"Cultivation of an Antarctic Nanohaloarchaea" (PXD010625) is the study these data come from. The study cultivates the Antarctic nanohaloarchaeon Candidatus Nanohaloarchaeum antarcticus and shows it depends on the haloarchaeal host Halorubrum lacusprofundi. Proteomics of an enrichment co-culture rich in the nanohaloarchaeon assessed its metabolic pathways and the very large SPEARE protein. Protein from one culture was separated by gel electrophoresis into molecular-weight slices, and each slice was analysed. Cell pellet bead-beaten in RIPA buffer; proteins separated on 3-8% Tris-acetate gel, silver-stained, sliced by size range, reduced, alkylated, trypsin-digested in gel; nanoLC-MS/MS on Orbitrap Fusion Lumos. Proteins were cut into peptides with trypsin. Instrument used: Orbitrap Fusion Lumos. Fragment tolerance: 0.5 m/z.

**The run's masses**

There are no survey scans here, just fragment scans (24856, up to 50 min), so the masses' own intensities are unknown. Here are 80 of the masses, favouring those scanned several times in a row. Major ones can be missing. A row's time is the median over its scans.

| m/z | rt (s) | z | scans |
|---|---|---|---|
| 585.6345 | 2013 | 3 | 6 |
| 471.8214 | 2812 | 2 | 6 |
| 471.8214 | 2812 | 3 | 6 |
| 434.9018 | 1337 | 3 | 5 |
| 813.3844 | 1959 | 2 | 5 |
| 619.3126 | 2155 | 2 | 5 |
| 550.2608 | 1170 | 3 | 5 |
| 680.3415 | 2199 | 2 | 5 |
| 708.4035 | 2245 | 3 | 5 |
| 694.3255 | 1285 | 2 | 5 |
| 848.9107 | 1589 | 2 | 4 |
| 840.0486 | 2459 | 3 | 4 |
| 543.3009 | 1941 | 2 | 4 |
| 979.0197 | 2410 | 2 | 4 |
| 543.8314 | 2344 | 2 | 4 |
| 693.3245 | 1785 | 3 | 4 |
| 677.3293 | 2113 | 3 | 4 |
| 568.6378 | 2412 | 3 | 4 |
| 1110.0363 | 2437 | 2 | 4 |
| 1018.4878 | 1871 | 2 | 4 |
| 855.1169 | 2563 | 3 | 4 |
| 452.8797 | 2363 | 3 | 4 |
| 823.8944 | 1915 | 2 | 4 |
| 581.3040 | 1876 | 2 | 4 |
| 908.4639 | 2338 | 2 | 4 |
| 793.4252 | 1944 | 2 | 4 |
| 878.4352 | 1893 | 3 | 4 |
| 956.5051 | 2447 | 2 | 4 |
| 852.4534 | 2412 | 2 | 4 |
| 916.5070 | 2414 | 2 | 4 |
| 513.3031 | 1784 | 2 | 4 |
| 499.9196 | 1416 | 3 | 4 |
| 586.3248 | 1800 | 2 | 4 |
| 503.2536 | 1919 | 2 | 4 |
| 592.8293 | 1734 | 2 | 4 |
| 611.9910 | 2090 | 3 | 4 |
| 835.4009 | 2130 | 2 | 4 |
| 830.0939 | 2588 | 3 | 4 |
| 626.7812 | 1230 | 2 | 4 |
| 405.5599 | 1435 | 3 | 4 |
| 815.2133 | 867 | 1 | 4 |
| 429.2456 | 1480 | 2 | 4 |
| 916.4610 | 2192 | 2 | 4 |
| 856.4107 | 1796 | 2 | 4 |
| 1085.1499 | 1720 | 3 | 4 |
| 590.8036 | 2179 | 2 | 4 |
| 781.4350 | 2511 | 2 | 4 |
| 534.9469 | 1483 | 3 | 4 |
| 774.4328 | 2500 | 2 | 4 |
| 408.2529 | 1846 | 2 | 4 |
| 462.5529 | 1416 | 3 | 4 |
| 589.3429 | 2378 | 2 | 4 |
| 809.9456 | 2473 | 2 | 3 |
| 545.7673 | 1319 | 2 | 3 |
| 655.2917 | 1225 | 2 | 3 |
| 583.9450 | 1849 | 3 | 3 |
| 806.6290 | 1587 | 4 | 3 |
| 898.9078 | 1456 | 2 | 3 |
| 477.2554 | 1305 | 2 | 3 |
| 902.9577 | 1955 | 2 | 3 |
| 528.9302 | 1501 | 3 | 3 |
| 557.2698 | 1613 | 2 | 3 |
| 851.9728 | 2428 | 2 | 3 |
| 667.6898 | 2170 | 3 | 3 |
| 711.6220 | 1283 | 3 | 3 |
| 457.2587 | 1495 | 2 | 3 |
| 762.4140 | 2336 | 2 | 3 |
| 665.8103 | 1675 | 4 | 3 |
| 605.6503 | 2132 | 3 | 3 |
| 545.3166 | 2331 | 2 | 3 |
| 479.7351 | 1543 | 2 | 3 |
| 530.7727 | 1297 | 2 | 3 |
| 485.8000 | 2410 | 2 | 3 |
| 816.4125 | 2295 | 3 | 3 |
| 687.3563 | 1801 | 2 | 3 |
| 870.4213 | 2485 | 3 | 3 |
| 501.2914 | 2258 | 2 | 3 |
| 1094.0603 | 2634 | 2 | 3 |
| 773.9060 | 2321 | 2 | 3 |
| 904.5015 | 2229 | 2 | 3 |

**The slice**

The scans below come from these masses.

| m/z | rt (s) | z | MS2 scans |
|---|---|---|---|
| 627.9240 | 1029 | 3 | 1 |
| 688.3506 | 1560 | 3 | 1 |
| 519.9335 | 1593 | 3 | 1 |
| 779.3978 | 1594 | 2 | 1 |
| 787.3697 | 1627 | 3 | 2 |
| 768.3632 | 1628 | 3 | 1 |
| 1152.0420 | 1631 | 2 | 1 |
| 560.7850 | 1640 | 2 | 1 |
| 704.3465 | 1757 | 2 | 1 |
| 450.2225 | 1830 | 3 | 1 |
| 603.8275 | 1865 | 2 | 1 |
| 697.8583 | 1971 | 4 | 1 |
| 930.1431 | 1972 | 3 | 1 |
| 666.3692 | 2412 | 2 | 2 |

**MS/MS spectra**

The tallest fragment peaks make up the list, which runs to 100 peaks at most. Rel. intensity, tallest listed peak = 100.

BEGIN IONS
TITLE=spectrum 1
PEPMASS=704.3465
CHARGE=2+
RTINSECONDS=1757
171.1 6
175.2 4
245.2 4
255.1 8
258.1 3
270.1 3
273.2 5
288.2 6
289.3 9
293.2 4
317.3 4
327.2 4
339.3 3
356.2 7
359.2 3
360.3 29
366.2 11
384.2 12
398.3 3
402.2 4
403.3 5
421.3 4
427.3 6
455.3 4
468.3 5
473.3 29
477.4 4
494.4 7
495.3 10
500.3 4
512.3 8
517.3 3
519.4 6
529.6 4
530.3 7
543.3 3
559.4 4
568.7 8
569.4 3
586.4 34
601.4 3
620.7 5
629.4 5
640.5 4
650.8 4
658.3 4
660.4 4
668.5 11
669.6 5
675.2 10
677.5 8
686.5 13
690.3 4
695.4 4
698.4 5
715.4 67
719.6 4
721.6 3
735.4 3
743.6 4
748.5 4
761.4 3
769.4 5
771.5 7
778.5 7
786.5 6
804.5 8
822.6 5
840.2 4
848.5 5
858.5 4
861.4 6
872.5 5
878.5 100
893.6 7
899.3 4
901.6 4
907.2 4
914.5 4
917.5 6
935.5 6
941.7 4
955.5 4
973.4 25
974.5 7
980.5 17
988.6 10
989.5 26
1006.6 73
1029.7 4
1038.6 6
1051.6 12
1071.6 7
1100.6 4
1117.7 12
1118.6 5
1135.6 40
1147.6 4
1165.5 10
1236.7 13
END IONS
Best hit: GGGTEQYEILANR
Est. probability: 0.99
Also possible: nothing close
Assignments:
- y1, 175.2
- a4, 245.2
- b4-H2O, 255.1
- b4, 273.2
- y2, 289.3
- y3, 360.3
- b5-H2O, 384.2
- b5, 402.2
- y4-H2O, 455.3
- y4, 473.3
- b6-H2O, 512.3
- b6, 530.3
- y5-NH3, 569.4
- y5, 586.4
- y6-NH3, 698.4
- y6, 715.4
- b8-H2O, 804.5
- y7, 878.5
- b9-H2O, 917.5
- b9, 935.5
- y8-H2O, 988.6
- y8-NH3, 989.5
- y8, 1006.6
- y9-H2O, 1117.7
- y9, 1135.6
- y10, 1236.7

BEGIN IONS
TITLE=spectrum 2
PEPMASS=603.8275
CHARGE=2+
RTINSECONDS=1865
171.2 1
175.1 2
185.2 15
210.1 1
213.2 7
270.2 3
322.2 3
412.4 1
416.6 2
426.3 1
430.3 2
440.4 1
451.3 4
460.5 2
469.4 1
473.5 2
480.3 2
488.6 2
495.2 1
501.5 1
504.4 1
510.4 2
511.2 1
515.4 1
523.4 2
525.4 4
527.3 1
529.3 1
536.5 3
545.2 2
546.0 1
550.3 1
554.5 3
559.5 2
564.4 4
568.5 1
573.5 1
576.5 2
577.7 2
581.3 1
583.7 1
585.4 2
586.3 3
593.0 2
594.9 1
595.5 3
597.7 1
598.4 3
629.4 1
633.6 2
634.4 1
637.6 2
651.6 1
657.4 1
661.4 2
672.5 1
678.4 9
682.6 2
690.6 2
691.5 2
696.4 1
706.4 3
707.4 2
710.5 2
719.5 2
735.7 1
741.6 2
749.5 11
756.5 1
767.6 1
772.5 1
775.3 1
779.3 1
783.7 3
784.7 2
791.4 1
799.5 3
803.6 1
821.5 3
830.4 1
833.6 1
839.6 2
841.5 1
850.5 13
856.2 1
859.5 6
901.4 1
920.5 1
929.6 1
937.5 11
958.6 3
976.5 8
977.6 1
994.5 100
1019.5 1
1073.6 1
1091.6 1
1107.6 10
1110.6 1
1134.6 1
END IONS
Best hit: VLGSTANLEFR
Est. probability: 0.99
Also possible: nothing close
Assignments:
- a2, 185.2
- b2, 213.2
- b3, 270.2
- y2, 322.2
- y3, 451.3
- y10 2+, 554.5
- y4, 564.4
- y5, 678.4
- y6, 749.5
- y7, 850.5
- y8, 937.5
- y9-H2O, 976.5
- y9-H2O M+1, 977.6
- y9, 994.5
- y10, 1107.6

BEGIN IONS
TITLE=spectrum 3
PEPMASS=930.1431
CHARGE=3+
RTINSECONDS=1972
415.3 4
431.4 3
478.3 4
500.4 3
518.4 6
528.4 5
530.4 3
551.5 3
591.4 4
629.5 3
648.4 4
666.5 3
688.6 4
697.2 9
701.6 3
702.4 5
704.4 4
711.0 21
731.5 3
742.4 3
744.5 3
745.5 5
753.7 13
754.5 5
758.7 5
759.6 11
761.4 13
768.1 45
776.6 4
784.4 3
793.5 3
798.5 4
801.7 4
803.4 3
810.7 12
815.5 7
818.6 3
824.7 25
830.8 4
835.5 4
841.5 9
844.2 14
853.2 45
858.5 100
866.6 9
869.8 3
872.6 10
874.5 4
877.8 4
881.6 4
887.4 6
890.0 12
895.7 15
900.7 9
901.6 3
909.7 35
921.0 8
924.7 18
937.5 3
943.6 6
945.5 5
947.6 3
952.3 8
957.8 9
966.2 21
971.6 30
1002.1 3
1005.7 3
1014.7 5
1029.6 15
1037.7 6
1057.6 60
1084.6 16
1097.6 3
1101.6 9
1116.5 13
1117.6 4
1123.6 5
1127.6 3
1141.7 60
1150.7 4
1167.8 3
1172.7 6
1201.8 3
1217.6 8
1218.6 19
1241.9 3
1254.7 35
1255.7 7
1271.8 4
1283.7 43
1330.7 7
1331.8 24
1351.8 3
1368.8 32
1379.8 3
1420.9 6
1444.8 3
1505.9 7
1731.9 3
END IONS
Best hit: VASERSELGQPEHNLGLLPGWGGTQR
Est. probability: 0.99
Also possible: nothing close
Assignments:
- y5-H2O, 500.4
- y5, 518.4
- y6, 704.4
- b13 2+, 711.0
- b7-NH3, 742.4
- y14 2+, 753.7
- y7, 761.4
- b14 2+, 768.1
- b15 2+, 824.7
- y8-NH3, 841.5
- b16-H2O 2+, 844.2
- b16 2+, 853.2
- y8, 858.5
- y16 2+, 866.6
- b8, 872.6
- b17-H2O 2+, 900.7
- b17 2+, 909.7
- b18 2+, 966.2
- y9, 971.6
- b19 2+, 1014.7
- a10, 1029.6
- b10, 1057.6
- y10, 1084.6
- y11, 1141.7
- y22 2+, 1201.8
- y12, 1254.7
- b12, 1283.7
- y13-NH3, 1351.8
- y13, 1368.8
- b13, 1420.9
- y14, 1505.9
- y16, 1731.9

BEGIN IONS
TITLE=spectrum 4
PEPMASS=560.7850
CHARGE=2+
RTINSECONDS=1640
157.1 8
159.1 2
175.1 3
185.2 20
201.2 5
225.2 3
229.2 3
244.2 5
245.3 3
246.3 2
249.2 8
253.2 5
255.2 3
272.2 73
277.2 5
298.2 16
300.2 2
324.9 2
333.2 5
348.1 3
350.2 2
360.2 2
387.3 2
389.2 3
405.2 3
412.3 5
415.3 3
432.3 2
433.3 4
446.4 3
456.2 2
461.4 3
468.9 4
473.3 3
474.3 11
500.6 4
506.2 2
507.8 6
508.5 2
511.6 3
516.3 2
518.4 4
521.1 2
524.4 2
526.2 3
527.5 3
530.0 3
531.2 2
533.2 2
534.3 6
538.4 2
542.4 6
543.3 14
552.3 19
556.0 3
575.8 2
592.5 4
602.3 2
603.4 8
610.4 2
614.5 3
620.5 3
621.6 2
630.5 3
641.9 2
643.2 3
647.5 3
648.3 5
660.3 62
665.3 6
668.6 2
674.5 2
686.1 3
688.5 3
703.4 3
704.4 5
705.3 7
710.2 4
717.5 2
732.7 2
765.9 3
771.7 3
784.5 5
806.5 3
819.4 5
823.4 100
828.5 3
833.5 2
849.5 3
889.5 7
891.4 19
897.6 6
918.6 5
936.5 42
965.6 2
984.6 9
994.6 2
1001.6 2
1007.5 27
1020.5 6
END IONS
Best hit: IAIYGESDPR
Est. probability: 0.99
Also possible: nothing close
Assignments:
- a2 or y1-H2O, 157.1
- y1, 175.1
- b2, 185.2
- y2-NH3, 255.2
- y2, 272.2
- b3, 298.2
- y3, 387.3
- a4, 433.3
- y4-H2O, 456.2
- y4, 474.3
- b5, 518.4
- y5, 603.4
- y6, 660.3
- y7, 823.4
- b8, 849.5
- y8, 936.5
- y9, 1007.5

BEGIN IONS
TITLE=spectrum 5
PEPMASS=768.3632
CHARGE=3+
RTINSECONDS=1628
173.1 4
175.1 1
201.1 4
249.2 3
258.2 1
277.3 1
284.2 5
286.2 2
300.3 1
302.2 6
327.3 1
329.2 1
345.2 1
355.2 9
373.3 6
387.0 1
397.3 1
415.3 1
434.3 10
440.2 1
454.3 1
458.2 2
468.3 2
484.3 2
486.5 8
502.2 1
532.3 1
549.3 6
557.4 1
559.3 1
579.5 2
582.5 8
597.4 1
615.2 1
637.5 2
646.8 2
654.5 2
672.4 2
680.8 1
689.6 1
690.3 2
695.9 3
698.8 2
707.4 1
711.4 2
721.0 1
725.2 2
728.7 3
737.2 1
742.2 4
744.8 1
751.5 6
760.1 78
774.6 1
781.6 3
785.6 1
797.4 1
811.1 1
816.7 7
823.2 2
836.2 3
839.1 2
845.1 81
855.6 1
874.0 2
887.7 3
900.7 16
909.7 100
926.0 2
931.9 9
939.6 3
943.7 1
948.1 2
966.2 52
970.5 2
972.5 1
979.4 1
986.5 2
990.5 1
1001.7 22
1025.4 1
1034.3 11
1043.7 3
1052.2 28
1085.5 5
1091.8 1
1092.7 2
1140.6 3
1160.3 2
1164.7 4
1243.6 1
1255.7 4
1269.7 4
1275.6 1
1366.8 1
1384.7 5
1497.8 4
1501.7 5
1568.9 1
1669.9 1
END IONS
Best hit: AETAIEGIPEETRGANDDGTTR
Est. probability: 0.99
Also possible: nothing close
Assignments:
- a2, 173.1
- b2, 201.1
- b3-H2O, 284.2
- b3, 302.2
- b4-H2O, 355.2
- b4, 373.3
- y4, 434.3
- b5-H2O, 468.3
- b5, 486.5
- y5, 549.3
- y11 2+, 582.5
- y12 2+, 646.8
- y13 2+, 711.4
- y14 2+, 760.1
- y15 2+, 816.7
- y16 2+, 845.1
- y17-H2O 2+, 900.7
- y17 2+, 909.7
- y18 2+, 966.2
- y19 2+, 1001.7
- y20 2+, 1052.2
- b11, 1140.6
- y14-NH3, 1501.7

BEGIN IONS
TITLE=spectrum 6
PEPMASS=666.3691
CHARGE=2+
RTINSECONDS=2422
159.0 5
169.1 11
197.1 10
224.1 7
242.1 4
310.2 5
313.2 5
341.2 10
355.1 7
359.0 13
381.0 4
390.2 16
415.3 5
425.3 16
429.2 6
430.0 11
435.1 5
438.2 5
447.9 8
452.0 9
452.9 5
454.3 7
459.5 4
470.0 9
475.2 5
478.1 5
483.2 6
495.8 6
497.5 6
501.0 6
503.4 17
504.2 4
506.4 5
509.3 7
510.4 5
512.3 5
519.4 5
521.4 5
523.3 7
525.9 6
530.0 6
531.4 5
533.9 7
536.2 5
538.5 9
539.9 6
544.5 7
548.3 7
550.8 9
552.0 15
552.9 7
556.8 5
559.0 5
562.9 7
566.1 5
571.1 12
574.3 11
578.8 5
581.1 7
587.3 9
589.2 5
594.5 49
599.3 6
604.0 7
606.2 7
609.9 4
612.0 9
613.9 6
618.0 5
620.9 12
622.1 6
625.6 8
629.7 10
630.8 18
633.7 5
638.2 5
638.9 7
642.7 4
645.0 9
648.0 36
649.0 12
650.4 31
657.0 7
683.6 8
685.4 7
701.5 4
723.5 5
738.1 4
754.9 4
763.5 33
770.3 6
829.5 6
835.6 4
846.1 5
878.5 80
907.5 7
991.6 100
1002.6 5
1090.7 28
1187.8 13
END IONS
Best hit: GSPVLDLFLSQR
Est. probability: 0.99
Also possible: nothing close
Assignments:
- b3-H2O, 224.1
- b3, 242.1
- a4, 313.2
- b4, 341.2
- y3, 390.2
- b5, 454.3
- y4, 503.4
- y4 M+1, 504.2
- y10 2+, 594.5
- y5, 650.4
- y6, 763.5
- b8, 829.5
- y7, 878.5
- y8, 991.6
- y9, 1090.7
- y10, 1187.8

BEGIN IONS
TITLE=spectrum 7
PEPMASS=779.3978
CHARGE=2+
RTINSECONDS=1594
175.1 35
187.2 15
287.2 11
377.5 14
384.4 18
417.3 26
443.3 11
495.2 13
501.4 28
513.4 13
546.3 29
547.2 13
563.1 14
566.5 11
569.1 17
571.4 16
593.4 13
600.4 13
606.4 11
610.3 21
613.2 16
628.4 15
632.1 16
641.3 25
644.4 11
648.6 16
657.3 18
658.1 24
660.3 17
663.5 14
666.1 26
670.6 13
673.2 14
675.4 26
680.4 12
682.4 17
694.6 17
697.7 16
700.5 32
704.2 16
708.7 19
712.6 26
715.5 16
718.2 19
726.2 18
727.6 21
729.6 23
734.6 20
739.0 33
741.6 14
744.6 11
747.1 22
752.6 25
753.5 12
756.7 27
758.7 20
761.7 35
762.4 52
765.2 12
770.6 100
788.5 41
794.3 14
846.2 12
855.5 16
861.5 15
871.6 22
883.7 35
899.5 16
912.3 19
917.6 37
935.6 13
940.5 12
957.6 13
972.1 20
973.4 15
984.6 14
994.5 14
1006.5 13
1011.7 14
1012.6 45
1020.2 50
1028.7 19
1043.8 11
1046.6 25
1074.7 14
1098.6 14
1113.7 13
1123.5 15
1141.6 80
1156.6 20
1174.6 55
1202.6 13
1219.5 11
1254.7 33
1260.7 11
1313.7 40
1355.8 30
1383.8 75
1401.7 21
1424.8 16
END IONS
Best hit: VQRQEELEELER
Est. probability: 0.99
Also possible: nothing close
Assignments:
- y1, 175.1
- y2-NH3, 287.2
- b3, 384.4
- y3, 417.3
- b4-NH3, 495.2
- y4, 546.3
- y4 M+1, 547.2
- b5, 641.3
- y10 2+, 666.1
- y5, 675.4
- parent-H2O 2+, 770.6
- y6, 788.5
- b7, 883.7
- y7-H2O, 899.5
- y7, 917.6
- b8-H2O, 994.5
- b8, 1012.6
- y8, 1046.6
- b9-H2O, 1123.5
- b9, 1141.6
- y9-H2O, 1156.6
- y9, 1174.6
- b10, 1254.7
- y10-NH3, 1313.7
- b11, 1383.8

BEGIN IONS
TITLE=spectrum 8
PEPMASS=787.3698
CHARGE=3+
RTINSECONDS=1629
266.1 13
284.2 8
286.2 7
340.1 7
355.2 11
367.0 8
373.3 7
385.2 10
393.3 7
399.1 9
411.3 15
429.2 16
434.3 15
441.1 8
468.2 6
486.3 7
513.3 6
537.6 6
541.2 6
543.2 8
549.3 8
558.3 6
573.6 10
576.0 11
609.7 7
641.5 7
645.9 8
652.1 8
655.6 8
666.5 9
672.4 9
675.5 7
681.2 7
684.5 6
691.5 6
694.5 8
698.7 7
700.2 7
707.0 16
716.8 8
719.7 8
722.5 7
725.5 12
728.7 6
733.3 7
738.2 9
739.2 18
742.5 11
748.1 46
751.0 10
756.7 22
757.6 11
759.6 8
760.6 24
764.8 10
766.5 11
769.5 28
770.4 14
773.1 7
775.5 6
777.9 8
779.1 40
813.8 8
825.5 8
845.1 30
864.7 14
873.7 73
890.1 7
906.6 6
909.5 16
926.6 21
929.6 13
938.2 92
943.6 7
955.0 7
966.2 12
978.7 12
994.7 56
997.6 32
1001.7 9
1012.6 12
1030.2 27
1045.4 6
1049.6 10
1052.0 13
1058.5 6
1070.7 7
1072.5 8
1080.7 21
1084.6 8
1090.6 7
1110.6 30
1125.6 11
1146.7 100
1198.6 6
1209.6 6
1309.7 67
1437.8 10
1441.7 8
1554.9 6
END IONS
Best hit: AETAIEGIPEE[+57.0215]TRGANDDGTTR
Est. probability: 0.40
Also possible: AETAIE[+57.0215]GIPEETRGANDDGTTR (0.15); AETAIEGIPE[+57.0215]ETRGANDDGTTR (0.15); other (0.30)
Assignments (best match):
- b3-H2O, 284.2
- b4-H2O, 355.2
- b4, 373.3
- y4, 434.3
- b5-H2O, 468.2
- b5, 486.3
- y5, 549.3
- y12-H2O 2+, 666.5
- b7, 672.4
- y12 2+, 675.5
- b14 2+, 756.7
- y15 2+, 845.1
- y16 2+, 873.7
- y17 2+, 938.2
- b18-H2O 2+, 955.0
- y18 2+, 994.7
- y19 2+, 1030.2
- y20 2+, 1080.7
- b21-H2O 2+, 1084.6

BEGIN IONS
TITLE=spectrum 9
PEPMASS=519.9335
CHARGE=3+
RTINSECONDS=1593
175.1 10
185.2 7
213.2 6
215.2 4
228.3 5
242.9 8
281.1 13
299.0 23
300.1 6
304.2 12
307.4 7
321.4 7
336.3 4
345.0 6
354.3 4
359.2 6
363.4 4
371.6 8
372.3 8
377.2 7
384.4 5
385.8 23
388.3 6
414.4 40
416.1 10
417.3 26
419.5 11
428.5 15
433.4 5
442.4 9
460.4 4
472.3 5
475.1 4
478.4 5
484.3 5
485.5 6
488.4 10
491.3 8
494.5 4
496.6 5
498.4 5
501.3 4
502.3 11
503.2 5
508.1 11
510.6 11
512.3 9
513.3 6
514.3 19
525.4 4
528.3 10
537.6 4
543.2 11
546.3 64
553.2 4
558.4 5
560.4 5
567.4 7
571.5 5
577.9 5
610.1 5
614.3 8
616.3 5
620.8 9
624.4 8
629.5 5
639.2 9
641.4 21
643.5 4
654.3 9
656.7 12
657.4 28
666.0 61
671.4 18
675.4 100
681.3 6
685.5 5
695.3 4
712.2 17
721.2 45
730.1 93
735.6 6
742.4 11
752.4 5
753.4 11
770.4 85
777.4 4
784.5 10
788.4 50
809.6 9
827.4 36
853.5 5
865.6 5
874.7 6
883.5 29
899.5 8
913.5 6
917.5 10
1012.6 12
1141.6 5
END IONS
The same neutral mass as scan 7, in a different charge state and at about the same time. Shared peaks include that scan's b9, y1, y3, y4, y5, y6, y7 and y10 2+.
Best hit: VQRQEELEELER
Est. probability: 0.99
Also possible: nothing close
Assignments:
- y1, 175.1
- b2, 228.3
- y2, 304.2
- b3, 384.4
- b6 2+ or y6-H2O 2+, 385.8
- y3, 417.3
- b7 2+, 442.4
- b4, 512.3
- parent-H2O 3+, 514.3
- y4-H2O, 528.3
- y4, 546.3
- b5-NH3, 624.4
- b5, 641.4
- y10 2+, 666.0
- y5, 675.4
- y11 2+, 730.1
- b6-H2O, 752.4
- b6-NH3, 753.4
- b6, 770.4
- y6, 788.4
- b7, 883.5
- y7-H2O, 899.5
- y7, 917.5
- b8, 1012.6
- b9, 1141.6

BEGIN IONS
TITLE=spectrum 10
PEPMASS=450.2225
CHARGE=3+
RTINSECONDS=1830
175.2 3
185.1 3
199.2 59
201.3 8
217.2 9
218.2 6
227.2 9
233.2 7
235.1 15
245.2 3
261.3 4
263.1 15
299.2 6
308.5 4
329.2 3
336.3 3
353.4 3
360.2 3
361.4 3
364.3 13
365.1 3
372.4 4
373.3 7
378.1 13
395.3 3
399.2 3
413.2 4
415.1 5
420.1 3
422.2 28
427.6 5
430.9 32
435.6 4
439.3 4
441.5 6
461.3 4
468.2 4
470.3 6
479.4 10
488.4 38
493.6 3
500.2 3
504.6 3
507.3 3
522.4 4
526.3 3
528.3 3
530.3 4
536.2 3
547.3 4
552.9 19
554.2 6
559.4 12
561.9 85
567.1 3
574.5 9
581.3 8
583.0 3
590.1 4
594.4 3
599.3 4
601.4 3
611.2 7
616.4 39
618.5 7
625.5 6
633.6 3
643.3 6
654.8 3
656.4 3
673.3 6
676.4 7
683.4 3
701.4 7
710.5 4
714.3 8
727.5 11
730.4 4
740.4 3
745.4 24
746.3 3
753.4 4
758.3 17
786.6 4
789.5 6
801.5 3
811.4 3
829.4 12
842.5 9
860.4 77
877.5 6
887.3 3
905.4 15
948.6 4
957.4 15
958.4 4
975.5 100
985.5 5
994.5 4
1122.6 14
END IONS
Best hit: LIFDDEGHGFAK
Est. probability: 0.99
Also possible: nothing close
Assignments:
- a2, 199.2
- y2-NH3, 201.3
- b2, 227.2
- y7-H2O 2+, 364.3
- y7 2+, 373.3
- y4, 422.2
- y8 2+, 430.9
- y9-H2O 2+, 479.4
- y9 2+, 488.4
- y10-H2O 2+, 552.9
- y5, 559.4
- y10 2+, 561.9
- y6, 616.4
- y7, 745.4
- y7 M+1, 746.3
- y8, 860.4
- y9-H2O, 957.4
- y9, 975.5
- y10, 1122.6

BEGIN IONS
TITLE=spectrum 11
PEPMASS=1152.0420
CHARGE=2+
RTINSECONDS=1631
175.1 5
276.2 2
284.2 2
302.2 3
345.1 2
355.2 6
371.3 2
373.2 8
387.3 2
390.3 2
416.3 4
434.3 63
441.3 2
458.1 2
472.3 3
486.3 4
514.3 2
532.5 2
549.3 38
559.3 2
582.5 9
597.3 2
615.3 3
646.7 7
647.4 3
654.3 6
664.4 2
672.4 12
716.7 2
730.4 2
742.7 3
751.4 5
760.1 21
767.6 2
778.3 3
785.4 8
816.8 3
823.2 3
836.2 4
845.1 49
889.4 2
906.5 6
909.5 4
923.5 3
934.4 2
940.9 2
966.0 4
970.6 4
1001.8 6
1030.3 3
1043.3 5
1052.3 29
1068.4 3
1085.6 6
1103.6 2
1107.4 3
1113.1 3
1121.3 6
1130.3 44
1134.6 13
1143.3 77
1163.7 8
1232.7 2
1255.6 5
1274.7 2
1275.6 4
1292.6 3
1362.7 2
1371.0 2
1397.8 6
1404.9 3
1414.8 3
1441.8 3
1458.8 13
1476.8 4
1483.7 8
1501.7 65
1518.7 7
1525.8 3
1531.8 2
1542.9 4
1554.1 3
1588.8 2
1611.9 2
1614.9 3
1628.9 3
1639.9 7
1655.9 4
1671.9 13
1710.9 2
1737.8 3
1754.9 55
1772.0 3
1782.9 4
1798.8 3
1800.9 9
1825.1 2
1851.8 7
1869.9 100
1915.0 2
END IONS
Same neutral mass as scan 5, in a different charge state and at about the same time. Shared peaks include that scan's y4, y5, y11 2+, y14 2+, y16 2+, y17 2+, y18 2+ and y20 2+.
Best hit: AETAIEGIPEETRGANDDGTTR
Est. probability: 0.99
Also possible: nothing close
Assignments:
- y1, 175.1
- y2, 276.2
- b3-H2O, 284.2
- b3, 302.2
- b4-H2O, 355.2
- b4, 373.2
- y4-H2O, 416.3
- y4, 434.3
- b5, 486.3
- y5, 549.3
- y11 2+, 582.5
- b6-H2O, 597.3
- b6, 615.3
- b7-H2O, 654.3
- y6, 664.4
- b7, 672.4
- y14 2+, 760.1
- y7, 778.3
- b8, 785.4
- y16 2+, 845.1
- y9-NH3, 889.4
- y9, 906.5
- y17 2+, 909.5
- y18 2+, 966.0
- y20 2+, 1052.3
- parent-H2O 2+, 1143.3
- y11, 1163.7
- y12-H2O, 1274.7
- y12-NH3, 1275.6
- y12, 1292.6
- b13, 1397.8
- y14-NH3, 1501.7
- y14, 1518.7
- b15, 1525.8
- a16, 1611.9
- y15-NH3, 1614.9
- b16, 1639.9
- y16-NH3, 1671.9
- b17-NH3, 1737.8
- b17, 1754.9
- y17-NH3, 1800.9
- b18-H2O, 1851.8
- b18, 1869.9

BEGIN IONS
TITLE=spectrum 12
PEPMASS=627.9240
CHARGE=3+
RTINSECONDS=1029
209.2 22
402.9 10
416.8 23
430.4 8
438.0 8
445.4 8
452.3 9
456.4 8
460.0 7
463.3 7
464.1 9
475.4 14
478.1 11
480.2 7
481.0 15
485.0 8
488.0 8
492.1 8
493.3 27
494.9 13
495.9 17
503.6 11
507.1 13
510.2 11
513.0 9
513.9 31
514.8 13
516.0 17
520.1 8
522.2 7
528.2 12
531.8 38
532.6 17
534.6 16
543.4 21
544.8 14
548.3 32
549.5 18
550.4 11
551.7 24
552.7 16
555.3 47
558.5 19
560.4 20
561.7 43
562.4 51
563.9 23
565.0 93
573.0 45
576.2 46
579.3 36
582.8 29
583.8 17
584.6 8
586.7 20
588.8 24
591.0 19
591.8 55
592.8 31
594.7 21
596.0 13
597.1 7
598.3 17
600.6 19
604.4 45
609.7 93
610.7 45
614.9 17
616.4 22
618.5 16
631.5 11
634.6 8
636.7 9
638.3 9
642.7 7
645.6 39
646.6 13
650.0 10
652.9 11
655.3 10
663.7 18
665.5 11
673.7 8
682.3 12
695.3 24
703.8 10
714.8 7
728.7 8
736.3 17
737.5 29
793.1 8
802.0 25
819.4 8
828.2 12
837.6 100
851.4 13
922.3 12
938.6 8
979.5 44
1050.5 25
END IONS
Best hit: AHAEGGGDHAGADAGDSGSDK
Est. probability: 0.99
Also possible: nothing close
Assignments:
- b2, 209.2
- b9 2+, 416.8
- b10 2+, 452.3
- b11 2+, 481.0
- y5, 493.3
- b13-H2O 2+, 565.0
- b20 3+, 579.3
- y20 3+, 604.4
- b14 2+, 609.7
- y7, 665.5
- b8 or b16 2+, 695.3
- y8, 736.3
- y17 2+, 737.5
- y18 2+ or b19-H2O 2+, 802.0
- y19 2+, 837.6
- y9, 851.4
- y10, 922.3
- y11, 979.5
- y12, 1050.5

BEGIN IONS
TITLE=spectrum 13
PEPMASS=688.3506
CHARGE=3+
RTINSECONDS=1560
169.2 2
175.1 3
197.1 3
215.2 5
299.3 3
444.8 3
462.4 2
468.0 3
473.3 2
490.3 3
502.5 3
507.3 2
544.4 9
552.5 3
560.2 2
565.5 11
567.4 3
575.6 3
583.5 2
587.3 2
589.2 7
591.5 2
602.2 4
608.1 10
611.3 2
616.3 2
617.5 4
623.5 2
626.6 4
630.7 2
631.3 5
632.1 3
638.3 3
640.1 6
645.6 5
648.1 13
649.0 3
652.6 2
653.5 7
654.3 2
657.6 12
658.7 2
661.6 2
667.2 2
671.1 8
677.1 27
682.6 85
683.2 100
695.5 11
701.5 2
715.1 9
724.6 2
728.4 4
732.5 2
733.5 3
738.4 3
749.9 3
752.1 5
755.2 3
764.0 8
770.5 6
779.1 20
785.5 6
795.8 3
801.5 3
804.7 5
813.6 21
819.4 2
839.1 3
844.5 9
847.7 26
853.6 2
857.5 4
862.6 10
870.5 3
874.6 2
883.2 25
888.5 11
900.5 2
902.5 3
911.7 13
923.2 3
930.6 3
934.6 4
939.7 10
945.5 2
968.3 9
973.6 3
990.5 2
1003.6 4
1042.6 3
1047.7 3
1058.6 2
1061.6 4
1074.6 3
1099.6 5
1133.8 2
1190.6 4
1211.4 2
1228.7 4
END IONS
Best hit: QGLAHQDRDEQQLANIAR
Est. probability: 0.99
Also possible: nothing close
Assignments:
- y1, 175.1
- b3, 299.3
- y4, 473.3
- b5, 507.3
- y5, 544.4
- y14 3+, 565.5
- y6 or y11 2+, 657.6
- parent-H2O 3+, 682.6
- y12 2+, 715.1
- y13 2+, 779.1
- y7, 785.5
- y14 2+, 847.7
- y15 2+, 883.2
- b8-H2O, 888.5
- y16 2+, 939.7
- y17 2+, 968.3
- y9, 1042.6

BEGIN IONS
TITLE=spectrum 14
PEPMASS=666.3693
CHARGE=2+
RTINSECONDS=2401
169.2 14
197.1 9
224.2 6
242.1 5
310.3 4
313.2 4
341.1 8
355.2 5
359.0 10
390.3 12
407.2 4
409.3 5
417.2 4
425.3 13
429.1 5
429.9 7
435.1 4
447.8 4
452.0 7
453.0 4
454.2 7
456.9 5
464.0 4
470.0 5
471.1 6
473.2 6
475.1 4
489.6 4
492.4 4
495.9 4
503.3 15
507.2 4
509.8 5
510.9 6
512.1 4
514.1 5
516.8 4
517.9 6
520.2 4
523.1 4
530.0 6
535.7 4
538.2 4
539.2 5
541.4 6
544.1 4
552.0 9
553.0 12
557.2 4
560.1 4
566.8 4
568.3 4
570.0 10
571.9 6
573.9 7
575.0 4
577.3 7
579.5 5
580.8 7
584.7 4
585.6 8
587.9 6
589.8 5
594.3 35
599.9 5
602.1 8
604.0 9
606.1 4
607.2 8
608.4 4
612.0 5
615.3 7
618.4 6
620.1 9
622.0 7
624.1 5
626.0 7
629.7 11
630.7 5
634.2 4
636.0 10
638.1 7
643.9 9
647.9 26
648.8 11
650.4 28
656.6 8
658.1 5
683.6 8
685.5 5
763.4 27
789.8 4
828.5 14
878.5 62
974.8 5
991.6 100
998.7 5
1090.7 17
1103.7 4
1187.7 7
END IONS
The same precursor as scan 6 and at about the same time. Shared peaks include scan 6's y4, y5, y6, y7, y8, y9, y10 and y10 2+.
Best hit: GSPVLDLFLSQR
Est. probability: 0.99
Also possible: nothing close
Assignments:
- b3-H2O, 224.2
- b3, 242.1
- a4, 313.2
- b4, 341.1
- y3, 390.3
- b5, 454.2
- y4, 503.3
- y10 2+, 594.3
- y5, 650.4
- y6, 763.4
- y7, 878.5
- y8, 991.6
- y9, 1090.7
- y10, 1187.7

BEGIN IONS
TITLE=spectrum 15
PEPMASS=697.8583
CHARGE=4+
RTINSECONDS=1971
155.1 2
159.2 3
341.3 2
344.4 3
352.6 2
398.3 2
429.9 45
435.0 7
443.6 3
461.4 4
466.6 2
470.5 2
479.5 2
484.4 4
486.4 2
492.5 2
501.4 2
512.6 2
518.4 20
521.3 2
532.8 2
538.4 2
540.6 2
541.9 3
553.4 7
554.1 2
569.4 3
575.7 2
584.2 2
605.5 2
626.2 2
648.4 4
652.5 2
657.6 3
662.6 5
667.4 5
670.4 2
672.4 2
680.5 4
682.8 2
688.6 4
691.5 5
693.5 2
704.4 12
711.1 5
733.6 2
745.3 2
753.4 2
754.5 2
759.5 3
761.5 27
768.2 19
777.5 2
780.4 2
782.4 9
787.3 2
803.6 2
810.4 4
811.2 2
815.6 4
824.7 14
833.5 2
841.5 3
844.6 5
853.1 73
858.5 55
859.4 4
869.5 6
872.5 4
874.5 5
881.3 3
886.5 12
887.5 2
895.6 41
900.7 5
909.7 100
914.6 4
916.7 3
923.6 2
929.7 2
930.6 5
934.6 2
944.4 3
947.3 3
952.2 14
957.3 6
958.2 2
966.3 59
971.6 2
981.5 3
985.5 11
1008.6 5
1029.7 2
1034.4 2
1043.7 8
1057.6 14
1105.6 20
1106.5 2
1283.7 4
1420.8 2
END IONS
Same neutral mass as scan 3, in a different charge state and at about the same time. Shared peaks include that scan's b17 2+, b18 2+, y5, y6, y7, y8, y9 and y14 2+.
Best hit: VASERSELGQPEHNLGLLPGWGGTQR
Est. probability: 0.99
Also possible: nothing close
Assignments:
- immonium W, 159.2
- y8 2+, 429.9
- y4, 461.4
- y5, 518.4
- y6, 704.4
- y14 2+, 753.4
- b7, 759.5
- y7, 761.5
- b14 2+, 768.2
- b15 2+, 824.7
- y8-NH3, 841.5
- b16 2+, 853.1
- y8, 858.5
- y8 M+1, 859.4
- b8, 872.5
- b17 2+, 909.7
- y17 2+, 930.6
- b18 2+, 966.3
- y9, 971.6
- b10, 1057.6
- b12, 1283.7
- b13, 1420.8

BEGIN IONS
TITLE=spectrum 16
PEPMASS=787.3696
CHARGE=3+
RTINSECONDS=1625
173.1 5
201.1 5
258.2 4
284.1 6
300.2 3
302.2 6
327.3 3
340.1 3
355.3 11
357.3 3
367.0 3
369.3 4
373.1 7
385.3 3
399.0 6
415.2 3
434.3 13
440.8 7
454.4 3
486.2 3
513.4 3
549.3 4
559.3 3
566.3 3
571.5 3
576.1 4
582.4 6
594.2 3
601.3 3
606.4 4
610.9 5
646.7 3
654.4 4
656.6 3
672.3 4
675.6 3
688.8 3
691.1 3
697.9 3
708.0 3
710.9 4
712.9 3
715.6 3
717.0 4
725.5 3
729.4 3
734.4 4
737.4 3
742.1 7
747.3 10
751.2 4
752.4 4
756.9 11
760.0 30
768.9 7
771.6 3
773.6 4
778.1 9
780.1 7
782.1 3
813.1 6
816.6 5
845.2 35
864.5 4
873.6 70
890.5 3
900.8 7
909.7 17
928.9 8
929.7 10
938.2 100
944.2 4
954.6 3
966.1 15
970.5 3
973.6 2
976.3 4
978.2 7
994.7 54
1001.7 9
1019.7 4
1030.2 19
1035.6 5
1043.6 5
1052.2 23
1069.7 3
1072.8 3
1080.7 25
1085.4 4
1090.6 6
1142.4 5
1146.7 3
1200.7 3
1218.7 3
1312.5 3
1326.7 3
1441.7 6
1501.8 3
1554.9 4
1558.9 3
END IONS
Compared with scan 11, the neutral mass is about 57.02 Da heavier. Recurring here: that scan's b4, b5, y4, y5, y7, y11 2+, y14 2+ and y16 2+. Shifted by that mass, divided by the ion's charge: scan 11's b6 to 672.3, b7 to 729.4, y17 2+ to 938.2, y18 2+ to 994.7, y20 2+ to 1080.7.
Best hit: AETAIE[+57.0215]GIPEETRGANDDGTTR
Est. probability: 0.70
Also possible: other (0.30)
Assignments:
- a2, 173.1
- b2, 201.1
- b3-H2O, 284.1
- b3, 302.2
- b4-H2O, 355.3
- b4, 373.1
- y4, 434.3
- b5, 486.2
- y5, 549.3
- y11 2+, 582.4
- b6, 672.3
- b7, 729.4
- b14-H2O 2+, 747.3
- y14 2+, 760.0
- y7, 778.1
- y15 2+, 816.6
- y16 2+, 845.2
- y17-H2O 2+, 928.9
- y17 2+, 938.2
- y18 2+, 994.7
- y19 2+, 1030.2
- y20 2+, 1080.7

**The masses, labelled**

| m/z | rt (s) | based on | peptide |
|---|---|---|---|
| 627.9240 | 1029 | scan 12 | AHAEGGGDHAGADAGDSGSDK |
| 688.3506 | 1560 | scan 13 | QGLAHQDRDEQQLANIAR |
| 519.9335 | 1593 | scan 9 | VQRQEELEELER |
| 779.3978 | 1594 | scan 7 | VQRQEELEELER |
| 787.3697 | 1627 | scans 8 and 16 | AETAIE[+57.0215]GIPEETRGANDDGTTR (uncertain) |
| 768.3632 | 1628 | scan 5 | AETAIEGIPEETRGANDDGTTR |
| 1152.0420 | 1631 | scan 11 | AETAIEGIPEETRGANDDGTTR |
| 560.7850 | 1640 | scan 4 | IAIYGESDPR |
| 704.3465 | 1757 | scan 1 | GGGTEQYEILANR |
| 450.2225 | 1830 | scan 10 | LIFDDEGHGFAK |
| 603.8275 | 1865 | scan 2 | VLGSTANLEFR |
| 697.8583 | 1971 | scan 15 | VASERSELGQPEHNLGLLPGWGGTQR |
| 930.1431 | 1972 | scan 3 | VASERSELGQPEHNLGLLPGWGGTQR |
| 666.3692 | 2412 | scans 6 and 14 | GSPVLDLFLSQR |